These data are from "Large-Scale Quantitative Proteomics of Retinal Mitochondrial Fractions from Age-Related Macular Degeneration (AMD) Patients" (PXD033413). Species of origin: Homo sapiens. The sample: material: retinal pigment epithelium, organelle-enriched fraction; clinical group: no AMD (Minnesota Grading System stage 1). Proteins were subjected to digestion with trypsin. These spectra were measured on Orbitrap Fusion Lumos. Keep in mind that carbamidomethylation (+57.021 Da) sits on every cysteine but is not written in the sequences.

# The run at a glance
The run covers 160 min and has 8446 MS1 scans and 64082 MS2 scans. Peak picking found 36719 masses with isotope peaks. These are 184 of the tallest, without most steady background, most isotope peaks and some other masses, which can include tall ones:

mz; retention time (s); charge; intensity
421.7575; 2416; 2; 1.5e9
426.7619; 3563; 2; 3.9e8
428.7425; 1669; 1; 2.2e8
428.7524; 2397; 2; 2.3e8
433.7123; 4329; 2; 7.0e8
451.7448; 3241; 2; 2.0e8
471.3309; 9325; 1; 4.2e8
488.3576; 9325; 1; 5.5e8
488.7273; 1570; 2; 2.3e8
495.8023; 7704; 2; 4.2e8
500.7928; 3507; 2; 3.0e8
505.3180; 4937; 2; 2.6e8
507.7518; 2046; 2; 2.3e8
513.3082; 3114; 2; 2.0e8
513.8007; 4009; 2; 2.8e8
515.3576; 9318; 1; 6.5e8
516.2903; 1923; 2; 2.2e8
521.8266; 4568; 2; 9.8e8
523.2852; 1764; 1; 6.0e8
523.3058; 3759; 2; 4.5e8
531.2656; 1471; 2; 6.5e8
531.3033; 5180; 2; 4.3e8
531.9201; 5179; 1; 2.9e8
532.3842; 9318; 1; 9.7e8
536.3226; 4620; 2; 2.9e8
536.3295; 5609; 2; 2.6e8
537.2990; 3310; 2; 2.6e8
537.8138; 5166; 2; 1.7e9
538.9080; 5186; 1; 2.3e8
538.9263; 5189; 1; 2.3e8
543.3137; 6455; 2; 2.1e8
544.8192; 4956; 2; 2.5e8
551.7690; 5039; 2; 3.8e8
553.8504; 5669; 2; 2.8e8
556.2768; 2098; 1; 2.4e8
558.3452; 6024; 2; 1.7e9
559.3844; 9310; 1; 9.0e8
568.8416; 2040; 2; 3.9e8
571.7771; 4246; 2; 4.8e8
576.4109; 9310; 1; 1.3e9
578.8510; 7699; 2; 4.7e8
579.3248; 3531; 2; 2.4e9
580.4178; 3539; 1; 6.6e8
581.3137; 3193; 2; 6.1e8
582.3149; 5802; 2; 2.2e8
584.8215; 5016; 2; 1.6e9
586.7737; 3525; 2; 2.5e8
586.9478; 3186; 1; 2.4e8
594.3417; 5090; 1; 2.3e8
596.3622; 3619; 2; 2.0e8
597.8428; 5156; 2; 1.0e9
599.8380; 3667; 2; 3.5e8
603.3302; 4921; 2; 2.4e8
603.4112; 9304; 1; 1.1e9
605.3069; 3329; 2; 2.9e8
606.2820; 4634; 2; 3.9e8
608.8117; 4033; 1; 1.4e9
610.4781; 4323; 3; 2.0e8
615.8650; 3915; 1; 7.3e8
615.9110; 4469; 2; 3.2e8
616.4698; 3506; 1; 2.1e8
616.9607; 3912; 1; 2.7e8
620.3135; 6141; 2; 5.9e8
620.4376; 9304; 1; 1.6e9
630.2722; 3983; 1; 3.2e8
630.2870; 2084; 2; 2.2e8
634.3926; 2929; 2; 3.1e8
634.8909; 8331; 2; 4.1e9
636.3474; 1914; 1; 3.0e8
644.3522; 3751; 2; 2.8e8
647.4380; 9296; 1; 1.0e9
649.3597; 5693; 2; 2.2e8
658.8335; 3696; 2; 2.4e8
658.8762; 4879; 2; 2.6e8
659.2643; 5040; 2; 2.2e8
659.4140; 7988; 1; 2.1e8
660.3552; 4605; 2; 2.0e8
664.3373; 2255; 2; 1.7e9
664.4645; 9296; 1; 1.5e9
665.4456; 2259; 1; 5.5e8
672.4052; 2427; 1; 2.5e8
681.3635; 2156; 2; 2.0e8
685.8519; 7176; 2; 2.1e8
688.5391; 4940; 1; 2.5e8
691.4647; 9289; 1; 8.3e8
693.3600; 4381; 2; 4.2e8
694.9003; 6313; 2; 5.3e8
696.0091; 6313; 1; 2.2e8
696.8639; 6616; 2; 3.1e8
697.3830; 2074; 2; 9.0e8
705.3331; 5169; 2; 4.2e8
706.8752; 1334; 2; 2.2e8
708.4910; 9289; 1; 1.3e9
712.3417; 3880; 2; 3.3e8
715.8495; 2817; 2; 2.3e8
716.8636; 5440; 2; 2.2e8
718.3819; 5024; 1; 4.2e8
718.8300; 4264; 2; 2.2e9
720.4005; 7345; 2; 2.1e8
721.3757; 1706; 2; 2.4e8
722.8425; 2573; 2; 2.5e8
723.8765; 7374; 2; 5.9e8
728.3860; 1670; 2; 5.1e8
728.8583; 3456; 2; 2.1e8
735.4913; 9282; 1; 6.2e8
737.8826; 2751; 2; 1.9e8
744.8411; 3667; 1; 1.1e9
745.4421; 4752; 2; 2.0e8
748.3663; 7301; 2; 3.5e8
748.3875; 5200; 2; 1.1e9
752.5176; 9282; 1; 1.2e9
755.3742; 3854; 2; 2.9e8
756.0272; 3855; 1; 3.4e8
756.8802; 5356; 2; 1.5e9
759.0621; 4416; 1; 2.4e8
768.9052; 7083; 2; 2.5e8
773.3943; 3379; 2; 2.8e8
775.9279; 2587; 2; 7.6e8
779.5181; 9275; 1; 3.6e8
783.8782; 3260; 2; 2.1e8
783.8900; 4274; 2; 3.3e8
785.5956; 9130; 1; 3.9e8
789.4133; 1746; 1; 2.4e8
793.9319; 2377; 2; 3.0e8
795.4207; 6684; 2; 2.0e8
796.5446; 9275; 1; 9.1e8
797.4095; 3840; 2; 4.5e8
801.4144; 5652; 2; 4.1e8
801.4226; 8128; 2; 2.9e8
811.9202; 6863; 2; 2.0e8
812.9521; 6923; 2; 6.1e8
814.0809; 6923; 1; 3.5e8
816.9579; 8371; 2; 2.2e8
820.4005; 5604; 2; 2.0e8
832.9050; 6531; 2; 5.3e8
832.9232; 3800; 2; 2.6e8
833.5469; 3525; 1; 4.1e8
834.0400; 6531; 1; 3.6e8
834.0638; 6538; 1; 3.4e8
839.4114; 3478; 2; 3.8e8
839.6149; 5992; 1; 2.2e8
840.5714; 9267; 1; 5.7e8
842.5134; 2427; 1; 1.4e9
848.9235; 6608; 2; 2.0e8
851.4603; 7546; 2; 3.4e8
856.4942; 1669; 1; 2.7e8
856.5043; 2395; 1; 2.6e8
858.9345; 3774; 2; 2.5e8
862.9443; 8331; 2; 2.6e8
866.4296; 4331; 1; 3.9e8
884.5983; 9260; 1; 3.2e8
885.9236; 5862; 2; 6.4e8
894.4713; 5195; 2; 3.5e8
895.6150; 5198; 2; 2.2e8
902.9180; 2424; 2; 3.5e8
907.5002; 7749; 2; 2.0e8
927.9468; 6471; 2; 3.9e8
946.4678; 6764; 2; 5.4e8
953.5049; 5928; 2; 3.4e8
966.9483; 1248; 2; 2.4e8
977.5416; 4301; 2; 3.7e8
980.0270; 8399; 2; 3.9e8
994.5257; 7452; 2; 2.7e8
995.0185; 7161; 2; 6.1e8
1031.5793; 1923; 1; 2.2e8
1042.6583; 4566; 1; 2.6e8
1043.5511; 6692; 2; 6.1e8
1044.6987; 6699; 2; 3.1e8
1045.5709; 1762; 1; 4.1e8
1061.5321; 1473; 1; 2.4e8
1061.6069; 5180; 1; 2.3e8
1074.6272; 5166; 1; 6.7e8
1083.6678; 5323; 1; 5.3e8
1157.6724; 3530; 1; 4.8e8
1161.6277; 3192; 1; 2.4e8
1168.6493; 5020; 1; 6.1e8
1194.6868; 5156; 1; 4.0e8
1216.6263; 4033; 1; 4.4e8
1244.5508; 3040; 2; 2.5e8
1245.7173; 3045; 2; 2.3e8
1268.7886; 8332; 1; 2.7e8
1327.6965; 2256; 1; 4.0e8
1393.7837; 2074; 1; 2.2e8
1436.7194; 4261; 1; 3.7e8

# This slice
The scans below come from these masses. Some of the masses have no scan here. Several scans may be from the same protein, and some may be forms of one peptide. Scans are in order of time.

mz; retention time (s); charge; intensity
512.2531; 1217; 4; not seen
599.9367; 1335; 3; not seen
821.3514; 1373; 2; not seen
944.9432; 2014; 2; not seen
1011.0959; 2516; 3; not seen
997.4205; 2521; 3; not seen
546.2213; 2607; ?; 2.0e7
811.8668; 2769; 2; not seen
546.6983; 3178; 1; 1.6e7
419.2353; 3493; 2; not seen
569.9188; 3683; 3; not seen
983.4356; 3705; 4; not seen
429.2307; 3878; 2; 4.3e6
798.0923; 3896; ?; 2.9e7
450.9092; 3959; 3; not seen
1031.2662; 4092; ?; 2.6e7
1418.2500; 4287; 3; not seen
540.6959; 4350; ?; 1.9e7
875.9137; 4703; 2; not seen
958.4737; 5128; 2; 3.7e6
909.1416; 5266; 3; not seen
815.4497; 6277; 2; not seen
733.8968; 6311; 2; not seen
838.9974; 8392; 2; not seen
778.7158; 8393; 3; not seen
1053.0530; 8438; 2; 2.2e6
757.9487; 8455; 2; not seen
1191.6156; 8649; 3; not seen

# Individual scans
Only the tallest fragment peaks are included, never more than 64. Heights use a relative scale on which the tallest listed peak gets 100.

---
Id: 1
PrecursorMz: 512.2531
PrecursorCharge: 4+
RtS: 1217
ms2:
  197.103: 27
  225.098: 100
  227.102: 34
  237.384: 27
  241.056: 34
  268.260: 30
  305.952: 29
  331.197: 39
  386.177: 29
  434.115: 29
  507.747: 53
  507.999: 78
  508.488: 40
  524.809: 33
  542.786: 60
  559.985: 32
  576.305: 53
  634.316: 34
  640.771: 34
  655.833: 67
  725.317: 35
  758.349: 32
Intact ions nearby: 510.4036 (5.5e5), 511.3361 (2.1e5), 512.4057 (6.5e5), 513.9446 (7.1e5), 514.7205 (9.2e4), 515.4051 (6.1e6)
Potential peptides:
1) RNDTVGDHPAQMQHKPSK, 0.60
2) anything else, 0.40
Labelled peaks: 507.999 precursor-NH3⁴⁺, 576.305 y10²⁺, 507.747 precursor-H2O⁴⁺, 331.197 y3, 758.349 b7, 386.177 b3

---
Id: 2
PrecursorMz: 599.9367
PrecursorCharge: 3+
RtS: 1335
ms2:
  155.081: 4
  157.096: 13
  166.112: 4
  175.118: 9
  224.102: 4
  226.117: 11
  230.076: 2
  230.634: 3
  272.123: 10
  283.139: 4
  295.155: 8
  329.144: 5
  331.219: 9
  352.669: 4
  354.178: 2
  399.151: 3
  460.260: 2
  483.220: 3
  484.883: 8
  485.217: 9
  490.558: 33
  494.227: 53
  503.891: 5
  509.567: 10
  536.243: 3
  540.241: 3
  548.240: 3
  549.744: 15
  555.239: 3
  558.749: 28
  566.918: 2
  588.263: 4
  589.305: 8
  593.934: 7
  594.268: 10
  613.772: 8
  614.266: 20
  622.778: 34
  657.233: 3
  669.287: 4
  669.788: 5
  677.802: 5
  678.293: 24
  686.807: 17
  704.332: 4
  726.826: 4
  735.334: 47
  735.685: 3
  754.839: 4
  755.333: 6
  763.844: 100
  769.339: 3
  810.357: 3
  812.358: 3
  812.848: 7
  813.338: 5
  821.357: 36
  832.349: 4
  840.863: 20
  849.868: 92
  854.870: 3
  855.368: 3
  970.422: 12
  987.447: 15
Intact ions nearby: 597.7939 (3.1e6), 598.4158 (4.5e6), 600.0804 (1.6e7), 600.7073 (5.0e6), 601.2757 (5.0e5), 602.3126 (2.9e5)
Potential peptides:
1) VGDGPQQEPGEDEERR, 0.99
Labelled peaks: 763.844 y13²⁺, 849.868 y15²⁺, 494.227 y8²⁺, 735.334 y12²⁺, 821.357 y14²⁺, 622.778 y10²⁺, 558.749 y9²⁺, 678.293 y11-NH3²⁺, 614.266 y10-NH3²⁺, 840.863 y15-H2O²⁺, 686.807 y11²⁺, 549.744 y9-H2O²⁺, 987.447 y8, 157.096 b2, 970.422 y8-NH3, 226.117 internal PQ, 594.268 precursor-NH3³⁺, 272.123 b3, 509.567 y13³⁺, 175.118 y1, 485.217 y8-H2O²⁺, 331.219 y2, 295.155 y4²⁺, 613.772 y10-H2O²⁺, 589.305 y4, 812.848 y14-NH3²⁺, 593.934 precursor-H2O³⁺, 755.333 y13-NH3²⁺, 329.144 b4, 677.802 y11-H2O²⁺, 166.112 y2²⁺, 704.332 y5, 754.839 y13-H2O²⁺, 283.139 internal GPQ, 352.669 y5²⁺, 726.826 y12-NH3²⁺, 155.081 internal GP, 230.634 y3²⁺, 657.233 internal PGEDEE, 483.220 internal PQQE, 536.243 b6-H2O, 399.151 internal PGED, 566.918 y15³⁺, 230.076 internal GDG, 460.260 y3, 354.178 internal PQQ

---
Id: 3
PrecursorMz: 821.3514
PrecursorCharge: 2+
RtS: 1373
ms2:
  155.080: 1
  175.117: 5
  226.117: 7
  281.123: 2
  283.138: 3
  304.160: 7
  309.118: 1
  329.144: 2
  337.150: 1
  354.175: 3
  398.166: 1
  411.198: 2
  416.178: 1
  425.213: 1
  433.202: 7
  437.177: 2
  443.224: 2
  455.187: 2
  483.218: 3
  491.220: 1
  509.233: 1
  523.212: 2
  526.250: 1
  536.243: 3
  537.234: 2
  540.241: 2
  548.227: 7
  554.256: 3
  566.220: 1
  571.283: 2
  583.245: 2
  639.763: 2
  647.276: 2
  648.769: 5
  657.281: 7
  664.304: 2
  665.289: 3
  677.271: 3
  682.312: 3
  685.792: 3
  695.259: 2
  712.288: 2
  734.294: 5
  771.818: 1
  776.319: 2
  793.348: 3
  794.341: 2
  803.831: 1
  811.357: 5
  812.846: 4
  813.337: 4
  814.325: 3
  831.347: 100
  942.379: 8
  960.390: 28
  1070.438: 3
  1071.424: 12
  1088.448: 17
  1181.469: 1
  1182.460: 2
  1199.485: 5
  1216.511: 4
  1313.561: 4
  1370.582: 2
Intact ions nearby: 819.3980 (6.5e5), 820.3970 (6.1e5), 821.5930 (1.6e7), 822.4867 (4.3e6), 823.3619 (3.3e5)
Compared with scan 2, this peptide measures about 156.10 Da lighter. Recurring here: that scan's b4 and y1. Shifted by that mass, divided by the ion's charge: that scan's y3 to 304.160 (y2 here), y4 to 433.202 (y3 here), y5 to 548.227 (y4 here), y8 to 831.347 (y7 here), y8²⁺ to 416.178 (y7²⁺ here).
Potential peptides:
1) VGDGPQQEPGEDEER, 0.99
Labelled peaks: 831.347 y7, 960.390 y8, 1088.448 y9, 1071.424 y9-NH3, 942.379 y8-H2O, 657.281 y11²⁺, 226.117 internal PQ, 548.227 y4, 433.202 y3, 304.160 y2, 811.357 b8, 734.294 y6, 175.117 y1, 648.769 y11-NH3²⁺, 1199.485 y10-NH3, 1313.561 y11, 813.337 y7-H2O, 1216.511 y10, 812.846 precursor-NH3²⁺, 677.271 y5, 554.256 b6, 354.175 internal PQQ, 283.138 internal GPQ, 1070.438 y9-H2O, 682.312 b7, 793.348 b8-H2O, 685.792 y12²⁺, 536.243 b6-H2O, 665.289 b7-NH3, 814.325 y7-NH3, 483.218 internal PQQE, 794.341 b8-NH3, 329.144 b4, 411.198 internal GPQQ, 1370.582 y12, 664.304 b7-H2O, 537.234 b6-NH3, 416.178 y7²⁺, 398.166 internal DGPQ, 155.080 internal GP, 771.818 y14²⁺

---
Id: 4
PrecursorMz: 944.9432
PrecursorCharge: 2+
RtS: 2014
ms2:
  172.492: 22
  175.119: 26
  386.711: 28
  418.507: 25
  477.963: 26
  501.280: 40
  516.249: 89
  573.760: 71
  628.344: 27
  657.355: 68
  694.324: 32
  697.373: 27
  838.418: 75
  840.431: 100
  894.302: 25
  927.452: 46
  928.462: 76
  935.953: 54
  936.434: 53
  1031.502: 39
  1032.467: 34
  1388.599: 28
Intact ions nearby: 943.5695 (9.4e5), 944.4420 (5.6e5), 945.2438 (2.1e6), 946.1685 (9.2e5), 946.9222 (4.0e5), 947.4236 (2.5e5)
Potential peptides:
1) VLQGMVDDGSDDRPAGTR, 0.90
Labelled peaks: 516.249 y10²⁺, 573.760 y11²⁺, 935.953 precursor-H2O²⁺, 936.434 precursor-NH3²⁺, 501.280 y5, 1031.502 y10, 1388.599 b13, 628.344 b6, 175.119 y1

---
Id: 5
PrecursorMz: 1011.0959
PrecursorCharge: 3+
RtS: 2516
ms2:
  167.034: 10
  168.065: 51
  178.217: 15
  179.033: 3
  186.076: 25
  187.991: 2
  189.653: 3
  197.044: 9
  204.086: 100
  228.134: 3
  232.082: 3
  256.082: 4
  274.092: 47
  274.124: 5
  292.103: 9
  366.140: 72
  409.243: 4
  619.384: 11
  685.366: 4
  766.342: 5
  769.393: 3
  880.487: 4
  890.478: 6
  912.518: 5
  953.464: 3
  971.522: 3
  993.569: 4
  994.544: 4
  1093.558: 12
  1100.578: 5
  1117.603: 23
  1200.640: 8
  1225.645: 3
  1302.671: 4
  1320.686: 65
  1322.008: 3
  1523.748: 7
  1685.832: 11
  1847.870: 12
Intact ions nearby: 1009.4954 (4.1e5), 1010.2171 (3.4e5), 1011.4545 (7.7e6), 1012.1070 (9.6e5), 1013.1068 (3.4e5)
Potential peptides:
1) VQPFN(HexNAc4Hex5NeuAc1)VTQGK, 0.90
Labelled peaks: 204.086 HexNAc oxonium, 366.140 HexHexNAc oxonium, 1320.686 Y1, 168.065 HexNAc-2H2O oxonium, 274.092 NeuAc-H2O oxonium, 186.076 HexNAc-H2O oxonium, 1117.603 Y0, 1847.870 Y4, 1685.832 Y3, 292.103 NeuAc oxonium, 1523.748 Y2, 890.478 y8, 685.366 b6, 769.393 b7-NH3, 228.134 b2

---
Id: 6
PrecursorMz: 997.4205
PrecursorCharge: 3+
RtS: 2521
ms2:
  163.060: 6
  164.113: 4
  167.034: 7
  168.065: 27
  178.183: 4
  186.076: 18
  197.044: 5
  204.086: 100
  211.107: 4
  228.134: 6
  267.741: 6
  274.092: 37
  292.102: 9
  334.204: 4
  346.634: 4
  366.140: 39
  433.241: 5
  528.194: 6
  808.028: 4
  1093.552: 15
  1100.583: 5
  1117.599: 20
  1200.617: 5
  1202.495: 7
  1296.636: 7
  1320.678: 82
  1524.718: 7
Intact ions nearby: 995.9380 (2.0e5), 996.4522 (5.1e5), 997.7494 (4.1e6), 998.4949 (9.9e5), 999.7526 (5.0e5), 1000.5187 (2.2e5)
Potential peptides:
1) VQPFN(HexNAc3Hex6NeuAc1)VTQGK, 0.90
Labelled peaks: 204.086 HexNAc oxonium, 1320.678 Y1, 366.140 HexHexNAc oxonium, 274.092 NeuAc-H2O oxonium, 168.065 HexNAc-2H2O oxonium, 1117.599 Y0, 186.076 HexNAc-H2O oxonium, 292.102 NeuAc oxonium, 528.194 Hex2HexNAc oxonium, 228.134 b2, 433.241 y4, 211.107 b2-NH3

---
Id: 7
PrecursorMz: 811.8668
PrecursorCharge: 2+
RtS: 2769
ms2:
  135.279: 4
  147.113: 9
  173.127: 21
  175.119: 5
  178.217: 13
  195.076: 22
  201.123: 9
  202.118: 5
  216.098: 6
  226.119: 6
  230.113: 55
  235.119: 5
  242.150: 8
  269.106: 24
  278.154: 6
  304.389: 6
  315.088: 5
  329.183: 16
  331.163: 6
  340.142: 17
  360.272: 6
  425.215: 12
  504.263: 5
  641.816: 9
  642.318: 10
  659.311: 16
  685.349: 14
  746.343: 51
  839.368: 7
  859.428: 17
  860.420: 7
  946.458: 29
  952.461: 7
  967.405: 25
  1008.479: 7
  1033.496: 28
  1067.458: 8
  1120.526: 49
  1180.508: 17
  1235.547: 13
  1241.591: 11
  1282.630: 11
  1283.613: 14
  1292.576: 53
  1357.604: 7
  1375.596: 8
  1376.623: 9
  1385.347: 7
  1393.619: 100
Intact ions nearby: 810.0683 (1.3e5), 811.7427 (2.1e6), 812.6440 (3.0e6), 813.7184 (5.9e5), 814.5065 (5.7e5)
Potential peptides:
1) TQTGDSSSISSFSYR, 0.99
Labelled peaks: 1393.619 y13, 230.113 b2, 1292.576 y12, 746.343 y6, 1120.526 y10, 946.458 y8, 1033.496 y9, 173.127 internal SI-CO, 1180.508 b12-H2O, 859.428 y7, 659.311 y5, 1235.547 y11, 425.215 y3, 201.123 internal SI, 1375.596 y13-H2O, 331.163 b3, 175.119 y1, 202.118 a2

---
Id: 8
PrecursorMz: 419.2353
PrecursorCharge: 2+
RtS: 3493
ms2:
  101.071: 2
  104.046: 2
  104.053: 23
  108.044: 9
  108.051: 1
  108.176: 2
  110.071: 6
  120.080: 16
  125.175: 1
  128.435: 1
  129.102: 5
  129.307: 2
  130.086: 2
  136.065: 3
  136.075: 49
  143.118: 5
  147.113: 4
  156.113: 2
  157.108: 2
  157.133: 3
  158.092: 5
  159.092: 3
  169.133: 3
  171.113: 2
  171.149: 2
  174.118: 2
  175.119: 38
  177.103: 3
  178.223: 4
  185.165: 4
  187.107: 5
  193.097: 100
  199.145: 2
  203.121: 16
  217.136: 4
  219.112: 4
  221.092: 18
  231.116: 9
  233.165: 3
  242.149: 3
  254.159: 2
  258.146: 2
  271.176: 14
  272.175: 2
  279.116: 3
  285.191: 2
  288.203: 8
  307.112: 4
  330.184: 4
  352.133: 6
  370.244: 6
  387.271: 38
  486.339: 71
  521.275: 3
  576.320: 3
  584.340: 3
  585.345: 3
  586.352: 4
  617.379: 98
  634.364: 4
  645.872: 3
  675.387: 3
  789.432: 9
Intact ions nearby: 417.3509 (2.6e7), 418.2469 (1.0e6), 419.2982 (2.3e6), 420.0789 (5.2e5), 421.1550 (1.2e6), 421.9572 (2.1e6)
Potential peptides:
1) GYMVVLR, 0.99
Labelled peaks: 193.097 a2, 617.379 y5, 486.339 y4, 136.075 imm. Y, 175.119 y1, 387.271 y3, 104.053 imm. M, 221.092 b2, 203.121 internal MV-CO, 271.176 y2-NH3, 231.116 internal MV, 288.203 y2, 352.133 b3, 370.244 y3-NH3, 158.092 y1-NH3, 330.184 internal MVV, 157.108 y1-H2O, 199.145 internal VV, 171.149 internal VV-CO

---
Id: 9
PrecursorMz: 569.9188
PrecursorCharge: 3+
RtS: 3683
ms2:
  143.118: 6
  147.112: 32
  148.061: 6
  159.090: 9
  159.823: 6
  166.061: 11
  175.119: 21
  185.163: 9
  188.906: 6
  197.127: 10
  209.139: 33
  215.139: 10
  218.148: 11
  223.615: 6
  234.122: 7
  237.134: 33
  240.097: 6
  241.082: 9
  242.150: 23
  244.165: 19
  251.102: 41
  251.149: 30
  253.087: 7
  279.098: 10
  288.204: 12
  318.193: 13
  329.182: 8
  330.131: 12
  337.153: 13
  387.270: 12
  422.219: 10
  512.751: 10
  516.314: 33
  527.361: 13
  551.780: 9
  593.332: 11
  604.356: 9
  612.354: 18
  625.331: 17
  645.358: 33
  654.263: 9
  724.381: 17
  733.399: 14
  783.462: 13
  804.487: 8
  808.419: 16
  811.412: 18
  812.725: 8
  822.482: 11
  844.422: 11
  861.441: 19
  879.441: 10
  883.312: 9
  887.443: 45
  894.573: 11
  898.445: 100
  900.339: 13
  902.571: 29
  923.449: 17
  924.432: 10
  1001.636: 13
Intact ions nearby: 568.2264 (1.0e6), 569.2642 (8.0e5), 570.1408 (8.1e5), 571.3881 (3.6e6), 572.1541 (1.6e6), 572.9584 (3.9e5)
Potential peptides:
1) QAHGMEMDYEEVIR, 0.99
Labelled peaks: 645.358 y5, 516.314 y4, 175.119 y1, 923.449 y7, 808.419 y6, 900.339 b8, 387.270 y3, 288.204 y2, 883.312 b8-NH3, 654.263 b6
Probably mixed in: HVVLYPLVAK, 2+, precursor 569.85. Ions: 147.112 y1, 218.148 y2, 237.134 b2, 612.354 b5, 822.482 b7, 902.571 y8, 1001.636 y9

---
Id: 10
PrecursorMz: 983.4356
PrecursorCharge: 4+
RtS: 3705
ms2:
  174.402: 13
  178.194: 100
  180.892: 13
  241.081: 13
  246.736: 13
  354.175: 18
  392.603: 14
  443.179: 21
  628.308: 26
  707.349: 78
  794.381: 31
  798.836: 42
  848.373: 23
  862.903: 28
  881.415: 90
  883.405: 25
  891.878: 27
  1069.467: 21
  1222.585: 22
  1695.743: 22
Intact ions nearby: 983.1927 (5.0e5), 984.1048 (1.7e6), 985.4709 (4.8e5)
Potential peptides:
1) LRNEDYHDYSSTDVSPEESPSEGLNNLSSPGSYQR as its M+1 isotope, 0.90
Labelled peaks: 881.415 y8, 707.349 y6, 798.836 b13²⁺, 794.381 y7, 891.878 b15²⁺, 628.308 b5, 848.373 b14²⁺, 1222.585 y11, 1695.743 b14, 443.179 internal SPEE, 1069.467 b18²⁺, 354.175 y6²⁺

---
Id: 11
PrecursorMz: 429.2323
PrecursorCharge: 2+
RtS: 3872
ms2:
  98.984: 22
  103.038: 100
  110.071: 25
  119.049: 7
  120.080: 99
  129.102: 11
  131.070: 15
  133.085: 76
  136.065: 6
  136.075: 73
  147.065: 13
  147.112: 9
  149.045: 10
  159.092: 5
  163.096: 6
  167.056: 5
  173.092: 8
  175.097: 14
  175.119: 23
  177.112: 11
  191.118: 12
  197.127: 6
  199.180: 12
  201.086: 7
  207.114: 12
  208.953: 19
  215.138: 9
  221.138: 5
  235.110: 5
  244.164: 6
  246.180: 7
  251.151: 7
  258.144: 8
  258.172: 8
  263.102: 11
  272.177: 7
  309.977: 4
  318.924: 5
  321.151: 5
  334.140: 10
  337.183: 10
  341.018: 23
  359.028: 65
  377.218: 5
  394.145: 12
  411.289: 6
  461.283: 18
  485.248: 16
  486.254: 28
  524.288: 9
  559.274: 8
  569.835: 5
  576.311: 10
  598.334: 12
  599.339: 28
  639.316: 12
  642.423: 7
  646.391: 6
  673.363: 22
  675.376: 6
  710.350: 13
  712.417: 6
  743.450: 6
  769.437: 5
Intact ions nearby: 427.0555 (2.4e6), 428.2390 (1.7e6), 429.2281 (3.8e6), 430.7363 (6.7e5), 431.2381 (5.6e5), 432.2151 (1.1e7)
Potential peptides: no peptide assigned

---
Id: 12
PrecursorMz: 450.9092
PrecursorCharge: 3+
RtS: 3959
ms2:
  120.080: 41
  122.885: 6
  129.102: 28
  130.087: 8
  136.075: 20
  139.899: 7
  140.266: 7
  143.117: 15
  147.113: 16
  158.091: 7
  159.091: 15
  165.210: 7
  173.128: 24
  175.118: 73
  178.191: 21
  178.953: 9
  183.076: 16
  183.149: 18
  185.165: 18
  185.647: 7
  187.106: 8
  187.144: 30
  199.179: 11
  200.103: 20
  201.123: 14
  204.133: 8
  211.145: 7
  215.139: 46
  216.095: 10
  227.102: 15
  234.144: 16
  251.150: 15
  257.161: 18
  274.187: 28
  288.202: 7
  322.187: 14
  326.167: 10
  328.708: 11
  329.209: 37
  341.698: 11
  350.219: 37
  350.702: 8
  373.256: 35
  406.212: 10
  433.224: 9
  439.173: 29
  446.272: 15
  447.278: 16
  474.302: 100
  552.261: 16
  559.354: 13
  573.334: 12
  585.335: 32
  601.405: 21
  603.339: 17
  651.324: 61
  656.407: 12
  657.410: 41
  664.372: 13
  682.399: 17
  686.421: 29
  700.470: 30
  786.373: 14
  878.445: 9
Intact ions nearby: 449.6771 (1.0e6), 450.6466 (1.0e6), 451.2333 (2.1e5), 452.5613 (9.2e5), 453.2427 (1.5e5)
Potential peptides:
1) VLHWDPETVVR, 0.99
Labelled peaks: 474.302 y4, 175.118 y1, 651.324 b5, 350.219 b3, 373.256 y3, 585.335 y5-H2O, 439.173 internal HWD, 274.187 y2, 185.165 a2, 257.161 y2-NH3, 603.339 y5, 159.091 imm. W, 341.698 y6-H2O²⁺, 326.167 b5²⁺, 350.702 y6²⁺, 158.091 y1-NH3

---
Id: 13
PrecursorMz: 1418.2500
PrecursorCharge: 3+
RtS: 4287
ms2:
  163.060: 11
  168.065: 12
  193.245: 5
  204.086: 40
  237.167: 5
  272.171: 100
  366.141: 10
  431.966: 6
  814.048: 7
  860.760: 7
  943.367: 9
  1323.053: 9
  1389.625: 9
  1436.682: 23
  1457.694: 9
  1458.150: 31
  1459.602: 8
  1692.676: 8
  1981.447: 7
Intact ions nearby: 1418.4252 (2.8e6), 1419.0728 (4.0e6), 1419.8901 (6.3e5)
Potential peptides: no peptide assigned

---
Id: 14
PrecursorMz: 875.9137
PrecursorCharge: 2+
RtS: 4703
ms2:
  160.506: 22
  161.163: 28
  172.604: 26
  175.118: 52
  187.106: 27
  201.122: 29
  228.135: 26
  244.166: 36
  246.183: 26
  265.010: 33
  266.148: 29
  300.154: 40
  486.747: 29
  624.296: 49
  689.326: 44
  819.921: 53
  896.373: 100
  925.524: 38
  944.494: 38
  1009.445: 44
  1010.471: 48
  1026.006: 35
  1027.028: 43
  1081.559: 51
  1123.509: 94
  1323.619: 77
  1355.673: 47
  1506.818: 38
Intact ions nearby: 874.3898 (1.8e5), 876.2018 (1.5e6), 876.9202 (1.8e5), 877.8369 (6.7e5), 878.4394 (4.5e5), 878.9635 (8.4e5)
Potential peptides:
1) LDAQSLNLSQEDFDR, 0.90
Labelled peaks: 896.373 y7, 1123.509 y9, 1323.619 y11, 175.118 y1, 1009.445 y8, 300.154 b3, 201.122 a2

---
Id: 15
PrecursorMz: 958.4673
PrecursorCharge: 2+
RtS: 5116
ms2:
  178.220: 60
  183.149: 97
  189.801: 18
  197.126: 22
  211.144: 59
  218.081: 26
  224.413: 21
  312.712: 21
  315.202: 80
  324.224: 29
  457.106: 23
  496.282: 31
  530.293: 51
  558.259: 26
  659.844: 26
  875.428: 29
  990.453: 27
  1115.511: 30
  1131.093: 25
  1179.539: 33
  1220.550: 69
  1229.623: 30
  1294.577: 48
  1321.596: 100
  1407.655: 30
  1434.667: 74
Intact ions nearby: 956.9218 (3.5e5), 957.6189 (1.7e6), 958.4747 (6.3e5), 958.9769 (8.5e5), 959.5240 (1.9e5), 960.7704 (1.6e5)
Potential peptides:
1) GDVPILTTEDDMVSQPAK, 0.90
Labelled peaks: 1321.596 y12, 315.202 y3, 1434.667 y13, 1220.550 y11, 530.293 y5, 875.428 y8, 990.453 y9

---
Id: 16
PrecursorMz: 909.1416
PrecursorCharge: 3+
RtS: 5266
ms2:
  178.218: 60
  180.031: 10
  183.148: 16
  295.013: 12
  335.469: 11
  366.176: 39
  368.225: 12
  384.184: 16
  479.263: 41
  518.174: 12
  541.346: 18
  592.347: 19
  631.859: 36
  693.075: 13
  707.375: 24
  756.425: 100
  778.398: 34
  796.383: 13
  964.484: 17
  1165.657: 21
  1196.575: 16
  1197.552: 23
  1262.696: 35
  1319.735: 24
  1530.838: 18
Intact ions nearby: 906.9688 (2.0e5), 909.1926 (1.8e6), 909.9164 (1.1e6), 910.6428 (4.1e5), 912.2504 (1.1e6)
Potential peptides:
1) SGAVAGGPDTPSAQPLGPPALQPGPGLSTK, 0.60
2) anything else, 0.40
Labelled peaks: 756.425 y8, 631.859 y13²⁺, 1262.696 y13, 1319.735 y14, 1165.657 y12

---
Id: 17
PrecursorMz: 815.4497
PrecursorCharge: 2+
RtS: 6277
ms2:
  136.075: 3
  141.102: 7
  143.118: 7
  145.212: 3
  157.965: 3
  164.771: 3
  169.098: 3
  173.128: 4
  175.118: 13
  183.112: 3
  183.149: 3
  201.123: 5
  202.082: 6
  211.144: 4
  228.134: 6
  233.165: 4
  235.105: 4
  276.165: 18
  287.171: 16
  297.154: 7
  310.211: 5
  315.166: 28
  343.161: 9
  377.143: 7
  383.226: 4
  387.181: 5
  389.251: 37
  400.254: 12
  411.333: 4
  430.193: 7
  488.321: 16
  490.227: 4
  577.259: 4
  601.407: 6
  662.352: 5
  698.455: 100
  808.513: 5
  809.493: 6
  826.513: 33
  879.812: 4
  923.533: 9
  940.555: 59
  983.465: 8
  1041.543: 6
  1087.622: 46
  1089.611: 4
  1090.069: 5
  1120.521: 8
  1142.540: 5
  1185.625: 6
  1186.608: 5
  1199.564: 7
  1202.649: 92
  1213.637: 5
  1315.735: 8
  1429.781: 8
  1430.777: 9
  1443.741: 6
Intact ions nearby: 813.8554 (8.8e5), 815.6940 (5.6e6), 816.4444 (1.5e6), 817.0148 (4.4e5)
Potential peptides:
1) LSGGIDFNQPLVITR, 0.99
Labelled peaks: 698.455 y6, 1202.649 y10, 940.555 y8, 1087.622 y9, 389.251 y3, 826.513 y7, 315.166 b4, 276.165 y2, 287.171 a4, 488.321 y4, 175.118 y1, 1430.777 y13 M+1, 343.161 internal GGID, 923.533 y8-NH3, 1315.735 y11, 1429.781 y13, 377.143 internal DFN, 297.154 b4-H2O, 601.407 y5, 202.082 internal SGG, 809.493 y7-NH3, 1185.625 y10-NH3, 228.134 internal GGI, 310.211 internal PLV, 201.123 b2, 211.144 internal PL, 173.128 a2, 490.227 internal IDFN, 183.149 internal PL-CO, 183.112 b2-H2O

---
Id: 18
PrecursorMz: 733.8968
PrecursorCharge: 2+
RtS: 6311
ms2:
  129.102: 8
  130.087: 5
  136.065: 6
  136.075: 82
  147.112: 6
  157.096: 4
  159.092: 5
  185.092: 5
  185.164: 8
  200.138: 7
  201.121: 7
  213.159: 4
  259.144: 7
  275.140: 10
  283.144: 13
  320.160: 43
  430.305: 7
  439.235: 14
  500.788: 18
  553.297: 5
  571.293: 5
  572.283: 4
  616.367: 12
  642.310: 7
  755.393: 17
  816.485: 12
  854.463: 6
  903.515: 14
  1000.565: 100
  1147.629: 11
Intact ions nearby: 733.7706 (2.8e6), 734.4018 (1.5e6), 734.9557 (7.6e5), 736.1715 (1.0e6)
Potential peptides:
1) VGYFPSSLGEAIVK, 0.99
Labelled peaks: 1000.565 y10, 136.075 imm. Y, 320.160 b3, 500.788 y10²⁺, 903.515 y9, 816.485 y8, 616.367 y6, 1147.629 y11, 185.164 internal IV-CO, 129.102 a2, 201.121 internal SL, 430.305 y4, 147.112 y1, 130.087 y1-NH3, 185.092 internal PS, 213.159 internal IV, 157.096 b2

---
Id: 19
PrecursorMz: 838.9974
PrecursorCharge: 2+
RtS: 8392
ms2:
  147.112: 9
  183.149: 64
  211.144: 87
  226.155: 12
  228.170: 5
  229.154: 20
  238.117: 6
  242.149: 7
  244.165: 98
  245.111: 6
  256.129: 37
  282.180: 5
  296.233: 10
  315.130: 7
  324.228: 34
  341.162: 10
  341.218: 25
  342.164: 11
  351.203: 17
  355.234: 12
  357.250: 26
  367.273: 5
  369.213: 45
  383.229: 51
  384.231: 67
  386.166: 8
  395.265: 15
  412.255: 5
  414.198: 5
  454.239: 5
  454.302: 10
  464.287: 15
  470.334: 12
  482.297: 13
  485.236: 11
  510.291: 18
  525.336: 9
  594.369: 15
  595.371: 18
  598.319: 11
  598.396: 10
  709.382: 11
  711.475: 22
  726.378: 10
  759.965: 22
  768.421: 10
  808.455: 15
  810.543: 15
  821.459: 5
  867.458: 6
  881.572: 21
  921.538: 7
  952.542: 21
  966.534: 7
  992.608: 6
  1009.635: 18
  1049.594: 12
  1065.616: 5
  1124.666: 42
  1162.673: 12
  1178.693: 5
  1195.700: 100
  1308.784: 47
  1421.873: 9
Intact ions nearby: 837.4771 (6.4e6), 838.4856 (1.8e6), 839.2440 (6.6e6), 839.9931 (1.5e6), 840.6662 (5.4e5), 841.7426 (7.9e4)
Potential peptides:
1) SAPLIADQAVLQLLPK, 0.99
Labelled peaks: 1195.700 y11, 244.165 y2, 211.144 internal PL, 183.149 internal PL-CO, 1308.784 y12, 369.213 b4, 1124.666 y10, 256.129 b3, 324.228 internal PLI, 357.250 y3, 341.218 a4, 759.965 y14²⁺, 711.475 y6, 881.572 y8, 510.291 internal PLIAD, 1009.635 y9, 351.203 b4-H2O, 464.287 b5-H2O, 810.543 y7, 395.265 internal APLI, 482.297 b5, 226.155 y2-H2O, 470.334 y4, 355.234 internal LQL, 454.302 a5, 598.396 y5, 1421.873 y13, 147.112 y1, 386.166 internal ADQA, 242.149 internal LQ, 315.130 internal ADQ, 867.458 b9, 238.117 b3-H2O, 992.608 y9-NH3, 412.255 internal QAVL, 414.198 internal DQAV, 282.180 internal APL

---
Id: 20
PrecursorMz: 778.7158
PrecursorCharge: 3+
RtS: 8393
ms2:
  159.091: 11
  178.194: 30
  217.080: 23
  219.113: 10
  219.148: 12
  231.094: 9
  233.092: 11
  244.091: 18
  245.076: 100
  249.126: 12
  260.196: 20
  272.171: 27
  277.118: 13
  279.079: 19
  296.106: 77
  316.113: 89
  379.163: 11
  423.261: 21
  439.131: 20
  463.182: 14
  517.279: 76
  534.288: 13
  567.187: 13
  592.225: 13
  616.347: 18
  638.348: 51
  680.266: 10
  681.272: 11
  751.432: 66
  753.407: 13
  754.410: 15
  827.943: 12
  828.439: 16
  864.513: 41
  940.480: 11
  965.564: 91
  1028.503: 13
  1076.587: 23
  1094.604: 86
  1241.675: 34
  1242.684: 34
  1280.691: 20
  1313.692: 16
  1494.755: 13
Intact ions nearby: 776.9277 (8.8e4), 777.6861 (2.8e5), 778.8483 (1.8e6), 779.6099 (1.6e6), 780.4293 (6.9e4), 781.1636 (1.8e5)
Potential peptides:
1) CYDQLFVQWDLLHVPCLK, 0.99
Labelled peaks: 1094.604 y9, 296.106 a2, 517.279 y4, 1076.587 y9-H2O, 1280.691 y10, 260.196 y2, 439.131 b3, 616.347 y5, 828.439 y13²⁺ M+1, 754.410 y12²⁺, 567.187 b4, 753.407 y6, 827.943 y13²⁺, 159.091 imm. W, 680.266 b5
Probably mixed in: DEAFETILSQYIK, 2+, precursor 778.89. Ions: 245.076 b2, 316.113 b3, 423.261 y3, 463.182 b4, 592.225 b5, 638.348 y5, 751.432 y6, 965.564 y8, 1241.675 y10

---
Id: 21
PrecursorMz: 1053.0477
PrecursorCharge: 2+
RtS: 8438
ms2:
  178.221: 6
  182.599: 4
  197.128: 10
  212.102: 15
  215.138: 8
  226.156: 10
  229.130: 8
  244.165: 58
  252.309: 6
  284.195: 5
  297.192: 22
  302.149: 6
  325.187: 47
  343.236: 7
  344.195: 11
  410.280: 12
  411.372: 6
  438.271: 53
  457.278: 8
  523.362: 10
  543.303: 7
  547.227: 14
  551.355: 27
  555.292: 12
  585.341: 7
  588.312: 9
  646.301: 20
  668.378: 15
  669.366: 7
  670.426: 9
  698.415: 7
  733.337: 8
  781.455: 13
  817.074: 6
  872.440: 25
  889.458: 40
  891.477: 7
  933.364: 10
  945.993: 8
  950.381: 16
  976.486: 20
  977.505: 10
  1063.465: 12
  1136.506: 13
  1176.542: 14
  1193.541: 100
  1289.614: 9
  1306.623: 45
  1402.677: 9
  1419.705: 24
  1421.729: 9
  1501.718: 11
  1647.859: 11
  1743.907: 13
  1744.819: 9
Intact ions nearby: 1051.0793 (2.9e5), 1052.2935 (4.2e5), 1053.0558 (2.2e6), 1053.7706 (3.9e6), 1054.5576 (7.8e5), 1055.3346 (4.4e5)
Potential peptides:
1) LTFPGGLLIGCSPGFMNVPK, 0.99
Labelled peaks: 1193.541 y11, 244.165 y2, 438.271 internal PGGLL, 325.187 internal PGGL, 1306.623 y12, 889.458 y8, 551.355 internal PGGLLI, 872.440 y17²⁺, 1419.705 y13, 646.301 internal PGFMNV, 976.486 y9, 668.378 b7-H2O, 212.102 internal PGG, 781.455 b8-H2O, 1136.506 y10, 1743.907 y17, 555.292 b6-H2O, 344.195 b3-H2O, 197.128 b2-H2O, 226.156 y2-H2O, 1402.677 y13-NH3, 1289.614 y12-NH3, 588.312 y5, 215.138 b2, 457.278 y4, 945.993 y18²⁺, 343.236 y3, 302.149 internal FPG, 284.195 internal GLL

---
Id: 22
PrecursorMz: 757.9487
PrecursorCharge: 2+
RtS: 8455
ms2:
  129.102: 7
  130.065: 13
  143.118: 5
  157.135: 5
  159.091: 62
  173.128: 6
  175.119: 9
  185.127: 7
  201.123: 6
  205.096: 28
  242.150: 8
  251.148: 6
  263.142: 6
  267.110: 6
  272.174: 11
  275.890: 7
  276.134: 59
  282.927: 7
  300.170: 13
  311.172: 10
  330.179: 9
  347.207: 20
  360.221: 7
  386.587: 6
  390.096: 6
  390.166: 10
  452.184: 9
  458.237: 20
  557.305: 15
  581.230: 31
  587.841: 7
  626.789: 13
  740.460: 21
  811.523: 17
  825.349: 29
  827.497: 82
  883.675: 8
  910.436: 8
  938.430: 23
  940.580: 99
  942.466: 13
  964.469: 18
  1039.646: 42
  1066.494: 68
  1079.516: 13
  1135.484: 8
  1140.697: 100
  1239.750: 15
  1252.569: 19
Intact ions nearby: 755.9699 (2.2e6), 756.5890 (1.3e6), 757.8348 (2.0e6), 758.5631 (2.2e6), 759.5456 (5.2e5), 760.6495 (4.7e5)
Potential peptides:
1) FGAVTVISPLELIR, 0.99
Labelled peaks: 1140.697 y10, 940.580 y8, 827.497 y7, 276.134 b3, 1039.646 y9, 205.096 b2, 740.460 y6, 458.237 b5-H2O, 557.305 b6-H2O, 175.119 y1, 201.123 internal VT, 173.128 internal VT-CO

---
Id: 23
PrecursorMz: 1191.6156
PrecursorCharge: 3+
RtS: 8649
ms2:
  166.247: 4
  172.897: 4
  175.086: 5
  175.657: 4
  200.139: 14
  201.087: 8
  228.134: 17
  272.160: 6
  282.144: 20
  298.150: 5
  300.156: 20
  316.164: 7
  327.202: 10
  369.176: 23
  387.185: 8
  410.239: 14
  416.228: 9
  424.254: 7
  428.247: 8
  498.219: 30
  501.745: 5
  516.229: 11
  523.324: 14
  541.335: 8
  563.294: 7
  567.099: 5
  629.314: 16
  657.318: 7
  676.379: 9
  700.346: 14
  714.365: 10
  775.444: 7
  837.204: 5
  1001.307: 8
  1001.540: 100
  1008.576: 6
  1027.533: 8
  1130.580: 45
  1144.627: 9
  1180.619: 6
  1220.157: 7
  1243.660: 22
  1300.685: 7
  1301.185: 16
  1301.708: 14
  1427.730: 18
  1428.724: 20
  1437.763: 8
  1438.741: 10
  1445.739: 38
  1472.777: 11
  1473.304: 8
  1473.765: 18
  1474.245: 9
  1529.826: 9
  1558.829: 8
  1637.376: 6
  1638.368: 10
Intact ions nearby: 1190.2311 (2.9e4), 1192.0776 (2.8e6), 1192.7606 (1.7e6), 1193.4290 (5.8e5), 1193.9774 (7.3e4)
Potential peptides:
1) (ac)-ASVSELACIYSALILHDDEVTVTEDKINALIK, 0.60
2) anything else, 0.40
Labelled peaks: 498.219 b5-H2O, 369.176 b4-H2O, 282.144 b3-H2O, 300.156 b3, 1428.724 y25-NH3²⁺, 629.314 b6, 1301.185 y23²⁺ M+1, 700.346 b7, 516.229 b5, 1472.777 y26²⁺, 387.185 b4, 201.087 b2, 541.335 y5-NH3, 1300.685 y23²⁺, 1637.376 y29²⁺, 272.160 a3

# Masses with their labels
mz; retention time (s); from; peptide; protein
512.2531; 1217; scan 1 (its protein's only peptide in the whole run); RNDTVGDHPAQMQHKPSK (uncertain); CNST, if the peptide is right (rests on one peptide)
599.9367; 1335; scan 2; VGDGPQQEPGEDEERR; CLIC6
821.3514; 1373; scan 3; VGDGPQQEPGEDEER; CLIC6
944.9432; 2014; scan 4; VLQGMVDDGSDDRPAGTR; PDLIM3 (or a close relative)
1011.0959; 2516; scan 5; VQPFN(HexNAc4Hex5NeuAc1)VTQGK; LAMP2
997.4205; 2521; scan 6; VQPFN(HexNAc3Hex6NeuAc1)VTQGK; LAMP2
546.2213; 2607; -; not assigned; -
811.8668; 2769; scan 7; TQTGDSSSISSFSYR; GRIPAP1
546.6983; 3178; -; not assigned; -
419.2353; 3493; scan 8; GYMVVLR; CYBC1
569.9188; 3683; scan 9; QAHGMEMDYEEVIR; STXBP4
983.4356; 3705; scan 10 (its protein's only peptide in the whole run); LRNEDYHDYSSTDVSPEESPSEGLNNLSSPGSYQR as its M+1 isotope; SLC36A1 (rests on one peptide)
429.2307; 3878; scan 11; not assigned; -
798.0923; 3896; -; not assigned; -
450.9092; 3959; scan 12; VLHWDPETVVR; RAB38
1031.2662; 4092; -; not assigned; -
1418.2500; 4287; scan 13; not assigned; -
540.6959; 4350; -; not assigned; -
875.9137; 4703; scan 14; LDAQSLNLSQEDFDR; RABGEF1
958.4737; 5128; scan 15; GDVPILTTEDDMVSQPAK; MTX3
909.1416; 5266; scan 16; SGAVAGGPDTPSAQPLGPPALQPGPGLSTK (uncertain); FARP2, if the peptide is right
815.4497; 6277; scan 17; LSGGIDFNQPLVITR; PDLIM3 (or a close relative)
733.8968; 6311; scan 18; VGYFPSSLGEAIVK; CASKIN1
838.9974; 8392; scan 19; SAPLIADQAVLQLLPK; NCEH1
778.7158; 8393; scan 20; CYDQLFVQWDLLHVPCLK; MPDU1
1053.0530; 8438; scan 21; LTFPGGLLIGCSPGFMNVPK; ETFDH
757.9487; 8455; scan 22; FGAVTVISPLELIR; SLC25A40
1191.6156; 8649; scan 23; (ac)-ASVSELACIYSALILHDDEVTVTEDKINALIK (uncertain); RPLP1, if the peptide is right

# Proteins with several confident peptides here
- Scans 2 and 3: 2 peptides of Chloride intracellular channel protein 6 (CLIC6, Q96NY7). These scans cover residues 359-374 of its 704 residues.
- Scans 4 and 17: 2 peptides of Isoform 2 of PDZ and LIM domain protein 3 (PDLIM3, Q53GG5-2). These scans cover residues 17-31 and 207-224 of its 316 residues. Each could also come from a close relative.